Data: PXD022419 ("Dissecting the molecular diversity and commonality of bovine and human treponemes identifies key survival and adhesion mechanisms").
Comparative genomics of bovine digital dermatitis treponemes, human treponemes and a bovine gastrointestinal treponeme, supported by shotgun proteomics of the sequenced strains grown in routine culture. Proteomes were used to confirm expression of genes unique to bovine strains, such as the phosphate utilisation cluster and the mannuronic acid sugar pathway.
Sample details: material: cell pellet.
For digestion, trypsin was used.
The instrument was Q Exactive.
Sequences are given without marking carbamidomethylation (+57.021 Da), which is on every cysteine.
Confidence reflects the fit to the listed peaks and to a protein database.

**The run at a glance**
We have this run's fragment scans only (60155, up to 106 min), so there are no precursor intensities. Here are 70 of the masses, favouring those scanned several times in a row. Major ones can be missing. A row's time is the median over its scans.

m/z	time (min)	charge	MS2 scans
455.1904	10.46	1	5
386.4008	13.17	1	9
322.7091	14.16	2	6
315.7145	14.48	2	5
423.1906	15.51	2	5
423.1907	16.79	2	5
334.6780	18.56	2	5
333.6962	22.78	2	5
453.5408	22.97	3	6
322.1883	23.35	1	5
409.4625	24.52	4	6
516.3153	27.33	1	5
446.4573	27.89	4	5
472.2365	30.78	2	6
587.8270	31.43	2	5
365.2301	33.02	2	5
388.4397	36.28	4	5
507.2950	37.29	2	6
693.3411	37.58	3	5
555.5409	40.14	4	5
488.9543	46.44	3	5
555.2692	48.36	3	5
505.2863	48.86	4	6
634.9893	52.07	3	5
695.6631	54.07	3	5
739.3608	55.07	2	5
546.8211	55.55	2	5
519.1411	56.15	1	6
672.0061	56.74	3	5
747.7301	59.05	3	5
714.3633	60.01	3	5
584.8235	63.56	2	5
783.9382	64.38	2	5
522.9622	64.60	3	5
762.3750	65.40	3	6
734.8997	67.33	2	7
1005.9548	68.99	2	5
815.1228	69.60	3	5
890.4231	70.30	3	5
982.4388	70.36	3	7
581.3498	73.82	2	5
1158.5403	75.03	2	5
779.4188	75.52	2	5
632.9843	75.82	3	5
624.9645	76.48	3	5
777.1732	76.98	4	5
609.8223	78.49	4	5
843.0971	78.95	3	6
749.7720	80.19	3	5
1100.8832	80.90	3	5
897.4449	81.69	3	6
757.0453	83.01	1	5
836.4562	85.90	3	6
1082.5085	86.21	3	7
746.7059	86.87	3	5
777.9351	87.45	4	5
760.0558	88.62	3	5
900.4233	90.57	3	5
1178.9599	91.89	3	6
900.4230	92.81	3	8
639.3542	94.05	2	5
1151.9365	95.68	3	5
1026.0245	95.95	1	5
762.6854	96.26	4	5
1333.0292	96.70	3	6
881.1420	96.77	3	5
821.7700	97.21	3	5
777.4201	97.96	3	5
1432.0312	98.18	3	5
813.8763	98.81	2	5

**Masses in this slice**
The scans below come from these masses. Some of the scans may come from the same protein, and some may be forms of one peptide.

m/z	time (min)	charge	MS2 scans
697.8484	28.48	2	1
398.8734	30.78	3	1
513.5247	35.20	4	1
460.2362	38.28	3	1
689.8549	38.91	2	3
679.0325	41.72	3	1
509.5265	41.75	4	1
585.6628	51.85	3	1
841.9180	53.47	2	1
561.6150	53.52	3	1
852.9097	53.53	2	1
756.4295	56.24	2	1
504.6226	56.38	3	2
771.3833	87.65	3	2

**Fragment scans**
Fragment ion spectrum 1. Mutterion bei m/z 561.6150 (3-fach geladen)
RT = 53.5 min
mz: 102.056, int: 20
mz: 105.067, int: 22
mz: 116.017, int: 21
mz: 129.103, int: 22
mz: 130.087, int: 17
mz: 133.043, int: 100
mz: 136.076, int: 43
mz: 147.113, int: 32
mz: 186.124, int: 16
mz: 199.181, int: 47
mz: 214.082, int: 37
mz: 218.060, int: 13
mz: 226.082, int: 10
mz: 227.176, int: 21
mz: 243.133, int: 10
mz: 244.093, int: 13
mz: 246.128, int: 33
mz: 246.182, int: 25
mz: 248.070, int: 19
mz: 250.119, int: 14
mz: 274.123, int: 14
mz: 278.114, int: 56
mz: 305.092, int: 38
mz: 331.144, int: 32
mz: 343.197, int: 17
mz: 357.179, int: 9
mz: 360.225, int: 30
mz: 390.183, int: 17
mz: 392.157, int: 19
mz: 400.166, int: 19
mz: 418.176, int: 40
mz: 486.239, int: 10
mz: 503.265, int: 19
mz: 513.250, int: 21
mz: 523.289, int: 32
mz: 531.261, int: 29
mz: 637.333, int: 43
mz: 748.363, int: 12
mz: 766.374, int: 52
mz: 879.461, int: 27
Fragment annotation: 102.056 immonium E | 129.103 y1-H2O | 130.087 y1-NH3 | 133.043 immonium C(cam) | 136.076 immonium Y | 147.113 y1 | 199.181 a2 | 218.060 internal CG | 226.082 internal EN-H2O | 227.176 b2 | 243.133 internal LE | 244.093 internal EN | 246.128 internal LC-CO | 246.182 y2 | 248.070 internal SC | 250.119 internal NY-CO | 274.123 internal LC | 278.114 internal NY | 305.092 internal SCG | 331.144 internal CGL | 343.197 y3-NH3 | 357.179 internal LEN | 360.225 y3 | 392.157 internal NYN | 418.176 internal LSCG | 503.265 a5 | 513.250 b5-H2O | 523.289 y4 | 531.261 b5 | 637.333 y5 | 748.363 y6-H2O | 766.374 y6 | 879.461 y7
Potential peptides:
- ILSCGLCLENYNVK 99%

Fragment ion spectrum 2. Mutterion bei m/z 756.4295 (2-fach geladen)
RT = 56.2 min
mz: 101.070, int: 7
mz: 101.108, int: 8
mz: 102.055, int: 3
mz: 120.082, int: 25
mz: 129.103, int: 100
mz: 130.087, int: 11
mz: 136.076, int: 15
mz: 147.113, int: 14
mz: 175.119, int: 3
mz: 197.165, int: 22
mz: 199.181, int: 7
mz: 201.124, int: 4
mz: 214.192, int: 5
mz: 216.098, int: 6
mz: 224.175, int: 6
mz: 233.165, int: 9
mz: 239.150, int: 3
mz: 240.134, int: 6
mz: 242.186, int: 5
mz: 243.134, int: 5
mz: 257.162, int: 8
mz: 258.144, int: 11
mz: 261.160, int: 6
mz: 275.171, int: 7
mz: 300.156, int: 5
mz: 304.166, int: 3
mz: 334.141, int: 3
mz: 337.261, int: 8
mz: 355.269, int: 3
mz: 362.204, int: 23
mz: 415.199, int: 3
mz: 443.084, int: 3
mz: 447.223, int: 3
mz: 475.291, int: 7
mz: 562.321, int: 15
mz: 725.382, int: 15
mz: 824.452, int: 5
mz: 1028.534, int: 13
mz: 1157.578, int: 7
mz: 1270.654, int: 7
Fragment annotation: 101.070 immonium Q | 101.108 a1 | 102.055 immonium E | 120.082 immonium F | 129.103 y1-H2O | 130.087 y1-NH3 | 136.076 immonium Y | 147.113 y1 | 201.124 internal SL | 214.192 a2 | 216.098 internal SQ | 224.175 b2-H2O | 242.186 b2 | 243.134 internal LE | 257.162 y2-H2O | 258.144 y2-NH3 | 275.171 y2 | 300.156 internal LEG | 304.166 internal GFV | 334.141 internal EGF | 337.261 b3-H2O | 355.269 b3 | 362.204 y3 | 447.223 internal LEGF | 475.291 y4 | 562.321 y5 | 725.382 y6 | 824.452 y7 | 1028.534 y9 | 1157.578 y10 | 1270.654 y11
Potential peptides:
- KLLEGFVYSLSQK 99%

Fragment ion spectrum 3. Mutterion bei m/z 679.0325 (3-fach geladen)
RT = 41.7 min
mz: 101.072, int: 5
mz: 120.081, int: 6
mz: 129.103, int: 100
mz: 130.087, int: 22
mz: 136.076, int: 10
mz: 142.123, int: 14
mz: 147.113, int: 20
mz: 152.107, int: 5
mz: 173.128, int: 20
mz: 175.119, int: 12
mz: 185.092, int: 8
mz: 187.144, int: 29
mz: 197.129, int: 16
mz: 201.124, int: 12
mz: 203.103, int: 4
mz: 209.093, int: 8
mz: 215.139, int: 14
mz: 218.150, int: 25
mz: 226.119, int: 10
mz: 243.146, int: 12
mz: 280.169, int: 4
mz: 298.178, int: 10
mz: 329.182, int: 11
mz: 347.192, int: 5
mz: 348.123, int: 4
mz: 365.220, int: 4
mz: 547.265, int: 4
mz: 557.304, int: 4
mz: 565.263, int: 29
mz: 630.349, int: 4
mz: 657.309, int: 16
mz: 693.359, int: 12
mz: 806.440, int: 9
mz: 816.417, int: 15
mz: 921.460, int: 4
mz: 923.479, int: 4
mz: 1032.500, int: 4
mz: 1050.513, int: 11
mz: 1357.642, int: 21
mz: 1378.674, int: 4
Fragment annotation: 129.103 y1-H2O | 130.087 y1-NH3 | 147.113 y1 | 185.092 internal TT-H2O | 187.144 a2 | 197.129 b2-H2O | 201.124 y2-NH3 | 203.103 internal TT | 215.139 b2 | 218.150 y2 | 243.146 internal NK | 298.178 b3-H2O | 329.182 y3-H2O | 347.192 y3 | 348.123 internal SME | 565.263 y5 | 693.359 y6 | 806.440 y7 | 921.460 y8 | 1032.500 y9-H2O | 1050.513 y9 | 1378.674 y12
Potential peptides:
- LTTVNKNTIEDLKSMEAK 99%

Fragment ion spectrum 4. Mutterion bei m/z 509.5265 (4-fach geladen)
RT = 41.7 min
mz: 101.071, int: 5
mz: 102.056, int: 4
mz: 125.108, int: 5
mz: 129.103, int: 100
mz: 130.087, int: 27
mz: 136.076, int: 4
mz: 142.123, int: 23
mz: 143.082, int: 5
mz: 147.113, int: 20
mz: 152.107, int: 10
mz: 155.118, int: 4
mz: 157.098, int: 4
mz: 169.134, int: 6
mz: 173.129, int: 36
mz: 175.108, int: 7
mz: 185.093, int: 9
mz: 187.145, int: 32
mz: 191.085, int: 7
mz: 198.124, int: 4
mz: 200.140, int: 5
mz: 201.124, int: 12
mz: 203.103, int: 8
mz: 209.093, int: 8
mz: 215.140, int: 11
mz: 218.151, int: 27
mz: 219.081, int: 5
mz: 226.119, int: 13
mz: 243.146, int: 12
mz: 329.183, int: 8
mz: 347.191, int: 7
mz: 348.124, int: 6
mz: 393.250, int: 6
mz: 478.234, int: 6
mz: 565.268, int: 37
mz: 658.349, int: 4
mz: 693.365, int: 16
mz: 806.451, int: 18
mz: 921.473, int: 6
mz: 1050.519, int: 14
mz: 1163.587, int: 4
Same neutral mass as scan 3, in a different charge state and at about the same time. Recurring here: scan 3's y1, y2, y3, y5, y6, y7, y8 and y9.
Fragment annotation: 102.056 immonium E | 129.103 y1-H2O | 130.087 y1-NH3 | 147.113 y1 | 175.108 internal TT-CO | 185.093 internal TT-H2O | 187.145 a2 | 191.085 internal SM-CO | 200.140 y2-H2O | 201.124 y2-NH3 | 203.103 internal TT | 215.140 b2 | 218.151 y2 | 219.081 internal SM | 243.146 internal NK | 329.183 y3-H2O | 347.191 y3 | 348.124 internal SME | 478.234 y4 | 565.268 y5 | 693.365 y6 | 806.451 y7 | 921.473 y8 | 1050.519 y9
Potential peptides:
- LTTVNKNTIEDLKSMEAK 99%

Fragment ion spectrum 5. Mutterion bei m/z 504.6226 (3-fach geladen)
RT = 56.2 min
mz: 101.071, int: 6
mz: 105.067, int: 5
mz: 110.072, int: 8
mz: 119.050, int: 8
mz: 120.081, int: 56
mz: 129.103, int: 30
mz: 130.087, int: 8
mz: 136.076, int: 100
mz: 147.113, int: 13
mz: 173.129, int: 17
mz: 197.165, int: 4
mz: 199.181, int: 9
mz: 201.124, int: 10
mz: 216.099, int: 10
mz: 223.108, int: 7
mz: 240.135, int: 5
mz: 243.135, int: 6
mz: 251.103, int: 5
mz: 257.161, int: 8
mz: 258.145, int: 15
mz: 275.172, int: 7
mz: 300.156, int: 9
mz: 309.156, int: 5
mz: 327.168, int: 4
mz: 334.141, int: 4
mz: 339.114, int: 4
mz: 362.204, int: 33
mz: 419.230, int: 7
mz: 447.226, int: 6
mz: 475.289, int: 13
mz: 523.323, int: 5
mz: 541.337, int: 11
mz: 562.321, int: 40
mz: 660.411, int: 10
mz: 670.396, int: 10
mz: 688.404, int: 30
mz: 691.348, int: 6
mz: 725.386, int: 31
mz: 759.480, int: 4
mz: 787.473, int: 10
Same neutral mass as scan 2, at another charge and at about the same time. Recurring here: scan 2's y1, y2, y3, y4, y5 and y6.
Fragment annotation: 101.071 immonium Q | 120.081 immonium F | 129.103 y1-H2O | 130.087 y1-NH3 | 136.076 immonium Y | 147.113 y1 | 173.129 internal SL-CO | 201.124 internal SL | 216.099 internal SQ | 223.108 internal YS-CO | 243.135 internal LE | 251.103 internal YS | 257.161 y2-H2O | 258.145 y2-NH3 | 275.172 y2 | 300.156 internal LEG | 334.141 internal EGF | 362.204 y3 | 447.226 internal LEGF | 475.289 y4 | 523.323 b5-H2O | 541.337 b5 | 562.321 y5 | 660.411 a6 | 670.396 b6-H2O | 688.404 b6 | 725.386 y6 | 759.480 a7 | 787.473 b7
Potential peptides:
- KLLEGFVYSLSQK 99%

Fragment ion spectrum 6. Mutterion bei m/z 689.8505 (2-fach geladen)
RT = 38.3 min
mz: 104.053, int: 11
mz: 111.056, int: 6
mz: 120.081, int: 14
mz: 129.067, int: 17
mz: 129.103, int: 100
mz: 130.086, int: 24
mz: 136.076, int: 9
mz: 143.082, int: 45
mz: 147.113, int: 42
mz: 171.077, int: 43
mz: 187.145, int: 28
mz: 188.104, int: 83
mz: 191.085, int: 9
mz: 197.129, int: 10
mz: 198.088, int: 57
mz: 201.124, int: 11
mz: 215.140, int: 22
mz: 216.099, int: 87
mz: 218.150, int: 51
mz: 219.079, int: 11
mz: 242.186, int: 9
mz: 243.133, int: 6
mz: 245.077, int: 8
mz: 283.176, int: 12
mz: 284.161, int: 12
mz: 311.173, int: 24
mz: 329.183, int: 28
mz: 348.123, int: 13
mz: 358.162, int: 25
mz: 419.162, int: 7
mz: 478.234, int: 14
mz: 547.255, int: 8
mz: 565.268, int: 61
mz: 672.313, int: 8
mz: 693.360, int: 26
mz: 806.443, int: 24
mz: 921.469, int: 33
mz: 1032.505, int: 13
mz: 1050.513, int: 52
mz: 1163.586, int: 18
Relative to scan 3, the neutral mass is about 656.39 Da lighter. Shared peaks include scan 3's y1, y2, y5, y6, y7, y8 and y9.
Fragment annotation: 104.053 immonium M | 129.103 y1-H2O | 130.086 y1-NH3 | 147.113 y1 | 187.145 internal TI-CO | 188.104 a2 | 191.085 internal SM-CO | 197.129 internal TI-H2O | 198.088 b2-H2O | 201.124 y2-NH3 | 215.140 internal TI | 216.099 b2 | 218.150 y2 | 219.079 internal SM | 242.186 internal LK | 243.133 internal IE | 245.077 internal ED | 311.173 b3-H2O | 329.183 b3 | 348.123 internal SME | 358.162 internal IED | 419.162 internal SMEA | 478.234 y4 | 547.255 y5-H2O | 565.268 y5 | 693.360 y6 | 806.443 y7 | 921.469 y8 | 1032.505 b9 | 1050.513 y9 | 1163.586 y10
Potential peptides:
- NTIEDLKSMEAK 99%

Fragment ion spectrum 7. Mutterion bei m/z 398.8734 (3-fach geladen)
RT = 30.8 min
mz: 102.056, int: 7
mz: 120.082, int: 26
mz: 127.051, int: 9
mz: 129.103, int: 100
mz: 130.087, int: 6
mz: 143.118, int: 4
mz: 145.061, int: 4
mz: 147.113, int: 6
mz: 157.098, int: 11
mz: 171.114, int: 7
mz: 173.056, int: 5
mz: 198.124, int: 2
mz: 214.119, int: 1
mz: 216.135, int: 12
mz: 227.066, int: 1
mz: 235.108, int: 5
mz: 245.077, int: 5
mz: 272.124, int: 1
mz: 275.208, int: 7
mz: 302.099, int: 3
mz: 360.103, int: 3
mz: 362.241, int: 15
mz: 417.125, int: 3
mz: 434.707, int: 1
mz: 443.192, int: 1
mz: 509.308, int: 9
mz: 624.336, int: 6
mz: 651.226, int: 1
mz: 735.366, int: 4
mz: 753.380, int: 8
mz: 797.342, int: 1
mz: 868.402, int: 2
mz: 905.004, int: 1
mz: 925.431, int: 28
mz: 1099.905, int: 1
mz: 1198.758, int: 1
Fragment annotation: 102.056 immonium E | 120.082 immonium F | 129.103 y1-H2O | 130.087 y1-NH3 | 143.118 a2 | 145.061 internal GD-CO | 147.113 y1 | 157.098 internal GV | 171.114 b2 | 173.056 internal GD | 198.124 internal SK-H2O | 214.119 internal GVG | 216.135 internal SK | 227.066 internal DE-H2O | 235.108 internal FS | 245.077 internal DE | 272.124 internal VGD | 275.208 y2 | 302.099 internal GDE | 360.103 internal DED | 362.241 y3 | 417.125 internal GDED | 434.707 y7²⁺ | 509.308 y4 | 624.336 y5 | 735.366 y6-H2O | 753.380 y6 | 868.402 y7 | 925.431 y8
Potential peptides:
- LGVGDEDFSKK 99%

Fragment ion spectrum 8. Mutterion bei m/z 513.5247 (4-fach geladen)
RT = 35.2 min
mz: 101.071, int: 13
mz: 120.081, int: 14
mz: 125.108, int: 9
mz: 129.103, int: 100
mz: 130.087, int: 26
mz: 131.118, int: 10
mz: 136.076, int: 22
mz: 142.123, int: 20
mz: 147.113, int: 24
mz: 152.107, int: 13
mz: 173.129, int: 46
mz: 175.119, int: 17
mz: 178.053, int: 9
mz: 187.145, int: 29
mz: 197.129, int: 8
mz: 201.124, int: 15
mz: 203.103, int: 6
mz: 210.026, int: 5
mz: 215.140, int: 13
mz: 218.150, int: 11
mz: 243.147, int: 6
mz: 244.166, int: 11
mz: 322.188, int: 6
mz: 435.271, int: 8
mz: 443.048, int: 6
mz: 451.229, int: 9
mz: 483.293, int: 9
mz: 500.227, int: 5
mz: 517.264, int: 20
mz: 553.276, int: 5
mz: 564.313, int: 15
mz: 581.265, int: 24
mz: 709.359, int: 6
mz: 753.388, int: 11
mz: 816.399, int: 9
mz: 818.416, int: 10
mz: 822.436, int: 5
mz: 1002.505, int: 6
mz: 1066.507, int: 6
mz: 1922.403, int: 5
Against scan 4, this peptide measures about 15.99 Da heavier. Shared peaks include scan 4's b2, y1 and y2. Shifted by that mass: scan 4's y5 to 581.265, y6 to 709.359, y7 to 822.436, y9 to 1066.507.
Fragment annotation: 129.103 y1-H2O | 130.087 y1-NH3 | 147.113 y1 | 187.145 a2 | 197.129 b2-H2O | 201.124 y2-NH3 | 215.140 b2 | 218.150 y2 | 517.264 y5-CH4SO | 581.265 y5 | 709.359 y6 | 753.388 y13-NH3²⁺ | 822.436 y7 | 1066.507 y9
Potential peptides:
- LTTVNKNTIEDLKSM(ox)EAK 90%

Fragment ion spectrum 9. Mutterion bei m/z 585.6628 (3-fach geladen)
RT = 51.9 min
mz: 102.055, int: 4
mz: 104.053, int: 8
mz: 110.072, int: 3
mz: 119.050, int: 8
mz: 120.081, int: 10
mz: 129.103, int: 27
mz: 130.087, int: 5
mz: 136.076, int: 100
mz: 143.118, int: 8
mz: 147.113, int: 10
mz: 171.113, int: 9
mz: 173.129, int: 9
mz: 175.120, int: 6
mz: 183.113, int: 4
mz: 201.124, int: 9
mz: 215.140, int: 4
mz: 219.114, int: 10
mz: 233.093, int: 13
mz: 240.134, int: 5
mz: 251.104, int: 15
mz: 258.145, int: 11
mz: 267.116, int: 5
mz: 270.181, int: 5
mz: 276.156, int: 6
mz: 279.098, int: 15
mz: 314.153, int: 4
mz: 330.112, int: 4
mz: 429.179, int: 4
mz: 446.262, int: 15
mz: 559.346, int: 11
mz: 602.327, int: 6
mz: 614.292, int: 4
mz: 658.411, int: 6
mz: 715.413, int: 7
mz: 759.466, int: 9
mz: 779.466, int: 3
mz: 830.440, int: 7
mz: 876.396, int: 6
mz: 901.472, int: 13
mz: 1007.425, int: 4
Fragment annotation: 102.055 immonium E | 120.081 immonium F | 129.103 y1-H2O | 130.087 y1-NH3 | 136.076 immonium Y | 147.113 y1
Potential peptides:
- KLLEGFVYSLSQKDK 60%
Likely co-fragmented peptide: LGVADIAEQVR, charge 2, m/z 585.83; its peaks: 171.113 b2 | 175.120 y1 | 270.181 b3 | 602.327 y5 | 715.413 y6 | 830.440 y7 | 901.472 y8

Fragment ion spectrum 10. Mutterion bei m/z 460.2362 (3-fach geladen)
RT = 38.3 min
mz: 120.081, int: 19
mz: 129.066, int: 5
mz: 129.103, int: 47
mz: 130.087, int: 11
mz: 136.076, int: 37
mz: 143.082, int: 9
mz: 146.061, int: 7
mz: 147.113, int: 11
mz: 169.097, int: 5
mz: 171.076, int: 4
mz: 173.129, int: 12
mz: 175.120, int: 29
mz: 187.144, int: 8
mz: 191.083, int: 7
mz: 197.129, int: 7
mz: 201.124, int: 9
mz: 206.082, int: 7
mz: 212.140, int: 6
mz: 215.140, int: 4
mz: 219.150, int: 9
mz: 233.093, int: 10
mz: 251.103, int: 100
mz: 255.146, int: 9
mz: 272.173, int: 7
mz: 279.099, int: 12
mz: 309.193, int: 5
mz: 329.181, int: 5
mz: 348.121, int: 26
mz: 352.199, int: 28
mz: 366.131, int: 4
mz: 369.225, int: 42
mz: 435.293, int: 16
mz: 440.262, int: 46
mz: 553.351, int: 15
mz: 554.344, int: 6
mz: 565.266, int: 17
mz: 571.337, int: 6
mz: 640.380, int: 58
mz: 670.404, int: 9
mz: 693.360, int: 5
Same neutral mass as scan 6, in a different charge state and at about the same time. Recurring here: scan 6's b3, y1, y5 and y6.
Fragment annotation: 129.103 y1-H2O | 130.087 y1-NH3 | 147.113 y1 | 201.124 y2-NH3 | 329.181 b3 | 565.266 y5 | 693.360 y6
Potential peptides:
- NTIEDLKSMEAK 90%
Likely co-fragmented peptide: DYSLAPPR, charge 2, m/z 459.74; its peaks: 175.120 y1 | 272.173 y2 | 279.099 b2 | 366.131 b3 | 369.225 y3 | 440.262 y4 | 640.380 y6

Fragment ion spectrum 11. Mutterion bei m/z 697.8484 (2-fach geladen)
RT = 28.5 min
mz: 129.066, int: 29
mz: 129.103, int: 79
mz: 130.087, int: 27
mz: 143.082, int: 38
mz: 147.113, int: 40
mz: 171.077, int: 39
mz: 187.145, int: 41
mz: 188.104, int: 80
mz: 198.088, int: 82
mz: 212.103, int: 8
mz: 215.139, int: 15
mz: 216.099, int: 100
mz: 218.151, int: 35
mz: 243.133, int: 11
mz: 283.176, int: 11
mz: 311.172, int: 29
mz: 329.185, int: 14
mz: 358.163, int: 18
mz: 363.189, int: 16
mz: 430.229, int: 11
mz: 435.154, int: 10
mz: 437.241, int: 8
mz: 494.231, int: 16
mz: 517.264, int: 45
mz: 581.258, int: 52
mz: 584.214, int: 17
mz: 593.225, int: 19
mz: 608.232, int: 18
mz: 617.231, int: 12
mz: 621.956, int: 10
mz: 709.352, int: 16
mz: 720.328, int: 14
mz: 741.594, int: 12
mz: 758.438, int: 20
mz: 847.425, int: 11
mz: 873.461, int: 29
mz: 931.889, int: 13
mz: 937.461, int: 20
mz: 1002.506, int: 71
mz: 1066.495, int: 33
Relative to scan 10, this peptide measures about 16.00 Da heavier. Shared peaks include that scan's b3 and y1. Moved by the same mass: scan 10's y5 to 581.258, y6 to 709.352.
Fragment annotation: 129.103 y1-H2O | 130.087 y1-NH3 | 147.113 y1 | 187.145 internal TI-CO | 188.104 a2 | 198.088 b2-H2O | 215.139 internal TI | 216.099 b2 | 218.151 y2 | 243.133 internal IE | 311.172 b3-H2O | 329.185 b3 | 358.163 internal IED | 430.229 y4-CH4SO | 435.154 internal SM(ox)EA | 494.231 y4 | 517.264 y5-CH4SO | 581.258 y5 | 709.352 y6 | 758.438 y7-CH4SO | 937.461 y8 | 1066.495 y9
Potential peptides:
- NTIEDLKSM(ox)EAK 99%

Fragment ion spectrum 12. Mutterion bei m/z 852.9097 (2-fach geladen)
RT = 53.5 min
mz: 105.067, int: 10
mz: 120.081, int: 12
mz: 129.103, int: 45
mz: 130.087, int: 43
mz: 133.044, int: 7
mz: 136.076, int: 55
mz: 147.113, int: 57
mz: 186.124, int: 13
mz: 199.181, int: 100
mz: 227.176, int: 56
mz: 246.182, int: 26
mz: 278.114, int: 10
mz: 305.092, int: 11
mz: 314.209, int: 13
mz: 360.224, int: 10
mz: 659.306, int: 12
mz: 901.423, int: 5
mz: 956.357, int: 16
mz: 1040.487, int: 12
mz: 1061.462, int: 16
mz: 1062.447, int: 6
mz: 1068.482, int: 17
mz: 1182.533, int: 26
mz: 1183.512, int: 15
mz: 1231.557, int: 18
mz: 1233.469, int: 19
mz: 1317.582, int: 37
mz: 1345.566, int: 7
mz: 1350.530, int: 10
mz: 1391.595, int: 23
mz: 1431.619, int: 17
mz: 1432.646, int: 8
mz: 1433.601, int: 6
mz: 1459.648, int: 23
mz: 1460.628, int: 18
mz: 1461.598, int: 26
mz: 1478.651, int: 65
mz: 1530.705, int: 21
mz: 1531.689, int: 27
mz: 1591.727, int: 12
Compared with scan 1, this peptide measures about 21.98 Da heavier. The peaks in common include scan 1's b2, y1, y2 and y3. Shifted by that mass: that scan's y7 to 901.423.
Fragment annotation: 129.103 y1-H2O | 130.087 y1-NH3 | 133.044 immonium C(cam) | 136.076 immonium Y | 147.113 y1 | 199.181 a2 | 227.176 b2 | 246.182 y2 | 278.114 internal NY | 305.092 internal SCG | 314.209 b3 | 360.224 y3 | 901.423 y7 | 1040.487 a9 | 1061.462 y8 | 1068.482 b9 | 1182.533 b10 | 1231.557 y10 | 1345.566 b11 | 1391.595 y11 | 1459.648 b12 | 1460.628 y12-H2O | 1461.598 y12-NH3 | 1478.651 y12 | 1591.727 y13
Potential peptides:
- ILSCGLCLENYNVK with a sodium ion in place of a proton (+21.982 Da) (unlocalised) 90%

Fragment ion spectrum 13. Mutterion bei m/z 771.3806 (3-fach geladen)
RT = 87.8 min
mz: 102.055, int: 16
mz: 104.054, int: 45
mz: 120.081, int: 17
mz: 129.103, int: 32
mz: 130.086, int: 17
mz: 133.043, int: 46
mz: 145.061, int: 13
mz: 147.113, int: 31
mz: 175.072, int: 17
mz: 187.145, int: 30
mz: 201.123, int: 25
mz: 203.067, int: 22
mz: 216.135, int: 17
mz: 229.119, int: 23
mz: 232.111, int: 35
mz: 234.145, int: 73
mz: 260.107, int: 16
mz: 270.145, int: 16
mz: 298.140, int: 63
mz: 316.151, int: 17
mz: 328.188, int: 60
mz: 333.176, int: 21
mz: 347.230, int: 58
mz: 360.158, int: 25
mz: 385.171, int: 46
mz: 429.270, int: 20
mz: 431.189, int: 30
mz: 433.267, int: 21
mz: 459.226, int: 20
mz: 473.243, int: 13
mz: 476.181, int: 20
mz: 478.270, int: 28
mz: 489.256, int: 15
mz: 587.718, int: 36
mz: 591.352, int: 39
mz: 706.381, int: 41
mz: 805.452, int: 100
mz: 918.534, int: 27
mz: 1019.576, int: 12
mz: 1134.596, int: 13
Fragment annotation: 104.054 immonium M | 129.103 y1-H2O | 130.086 y1-NH3 | 133.043 immonium C(cam) | 145.061 internal GS | 147.113 y1 | 175.072 a2 | 201.123 internal SL | 203.067 b2 | 216.135 y2-H2O | 229.119 internal DL | 232.111 internal CV-CO | 234.145 y2 | 260.107 internal CV | 298.140 b3-H2O | 316.151 b3 | 328.188 internal IVD | 347.230 y3 | 360.158 internal DLM | 459.226 internal VDLM | 473.243 internal DLMI | 476.181 b4 | 478.270 y4 | 591.352 y5 | 706.381 y6 | 805.452 y7 | 918.534 y8 | 1019.576 y9
Potential peptides:
- DSLCVGSITNMDTIVDLMISK 99%

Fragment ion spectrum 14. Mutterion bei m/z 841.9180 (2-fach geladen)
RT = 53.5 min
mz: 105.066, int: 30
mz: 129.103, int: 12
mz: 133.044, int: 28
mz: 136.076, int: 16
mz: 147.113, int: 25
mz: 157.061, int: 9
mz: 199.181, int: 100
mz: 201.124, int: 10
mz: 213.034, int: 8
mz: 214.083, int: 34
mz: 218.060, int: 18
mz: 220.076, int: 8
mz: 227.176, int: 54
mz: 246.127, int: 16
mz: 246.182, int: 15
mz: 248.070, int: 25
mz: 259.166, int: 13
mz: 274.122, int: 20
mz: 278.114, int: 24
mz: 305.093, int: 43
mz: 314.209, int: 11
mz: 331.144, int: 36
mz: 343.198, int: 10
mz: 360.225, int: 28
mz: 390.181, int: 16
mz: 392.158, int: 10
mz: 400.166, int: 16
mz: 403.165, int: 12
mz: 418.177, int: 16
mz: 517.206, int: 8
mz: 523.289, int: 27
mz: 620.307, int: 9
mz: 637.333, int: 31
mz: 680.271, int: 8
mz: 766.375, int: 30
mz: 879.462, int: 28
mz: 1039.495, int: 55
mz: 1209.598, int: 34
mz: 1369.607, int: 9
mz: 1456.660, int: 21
Same neutral mass as scan 1, in a different charge state and at about the same time. Shared peaks include that scan's b2, y1, y2, y3, y4, y5, y6 and y7.
Fragment annotation: 129.103 y1-H2O | 133.044 immonium C(cam) | 136.076 immonium Y | 147.113 y1 | 199.181 a2 | 201.124 internal LS | 218.060 internal CG | 220.076 internal SC-CO | 227.176 b2 | 246.127 internal LC-CO | 246.182 y2 | 248.070 internal SC | 274.122 internal LC | 278.114 internal NY | 305.093 internal SCG | 314.209 b3 | 331.144 internal CGL | 343.198 y3-NH3 | 360.225 y3 | 392.158 internal NYN | 403.165 internal CLE | 418.177 internal LSCG | 517.206 internal CLEN | 523.289 y4 | 620.307 y5-NH3 | 637.333 y5 | 766.375 y6 | 879.462 y7 | 1039.495 y8 | 1209.598 y10 | 1456.660 y12
Potential peptides:
- ILSCGLCLENYNVK 99%

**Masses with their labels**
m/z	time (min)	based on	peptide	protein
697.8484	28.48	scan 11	NTIEDLKSM(ox)EAK	yedF
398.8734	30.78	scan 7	LGVGDEDFSKK	yedF
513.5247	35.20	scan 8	LTTVNKNTIEDLKSM(ox)EAK	yedF
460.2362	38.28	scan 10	NTIEDLKSMEAK	yedF
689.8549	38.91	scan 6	NTIEDLKSMEAK	yedF
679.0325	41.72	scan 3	LTTVNKNTIEDLKSMEAK	yedF
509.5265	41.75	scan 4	LTTVNKNTIEDLKSMEAK	yedF
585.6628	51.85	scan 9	KLLEGFVYSLSQKDK (uncertain)	yedF, if the peptide is right
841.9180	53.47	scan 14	ILSCGLCLENYNVK	yedF
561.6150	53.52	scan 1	ILSCGLCLENYNVK	yedF
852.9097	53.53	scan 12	ILSCGLCLENYNVK with a sodium ion in place of a proton (+21.982 Da); the site is not settled	yedF
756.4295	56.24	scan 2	KLLEGFVYSLSQK	yedF
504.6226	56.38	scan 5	KLLEGFVYSLSQK	yedF
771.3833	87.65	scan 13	DSLCVGSITNMDTIVDLMISK	yedF

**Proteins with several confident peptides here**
- Scans 1, 2, 3, 4, 5, 6, 7, 8, 10, 11, 12, 13 and 14: 6 peptides of Selenium metabolism protein YedF (yedF, A0A0B7GUF4, Treponema phagedenis). These scans cover residues 96-118, 134-151 and 155-189 of its 195 residues. Scan 9 may belong here too.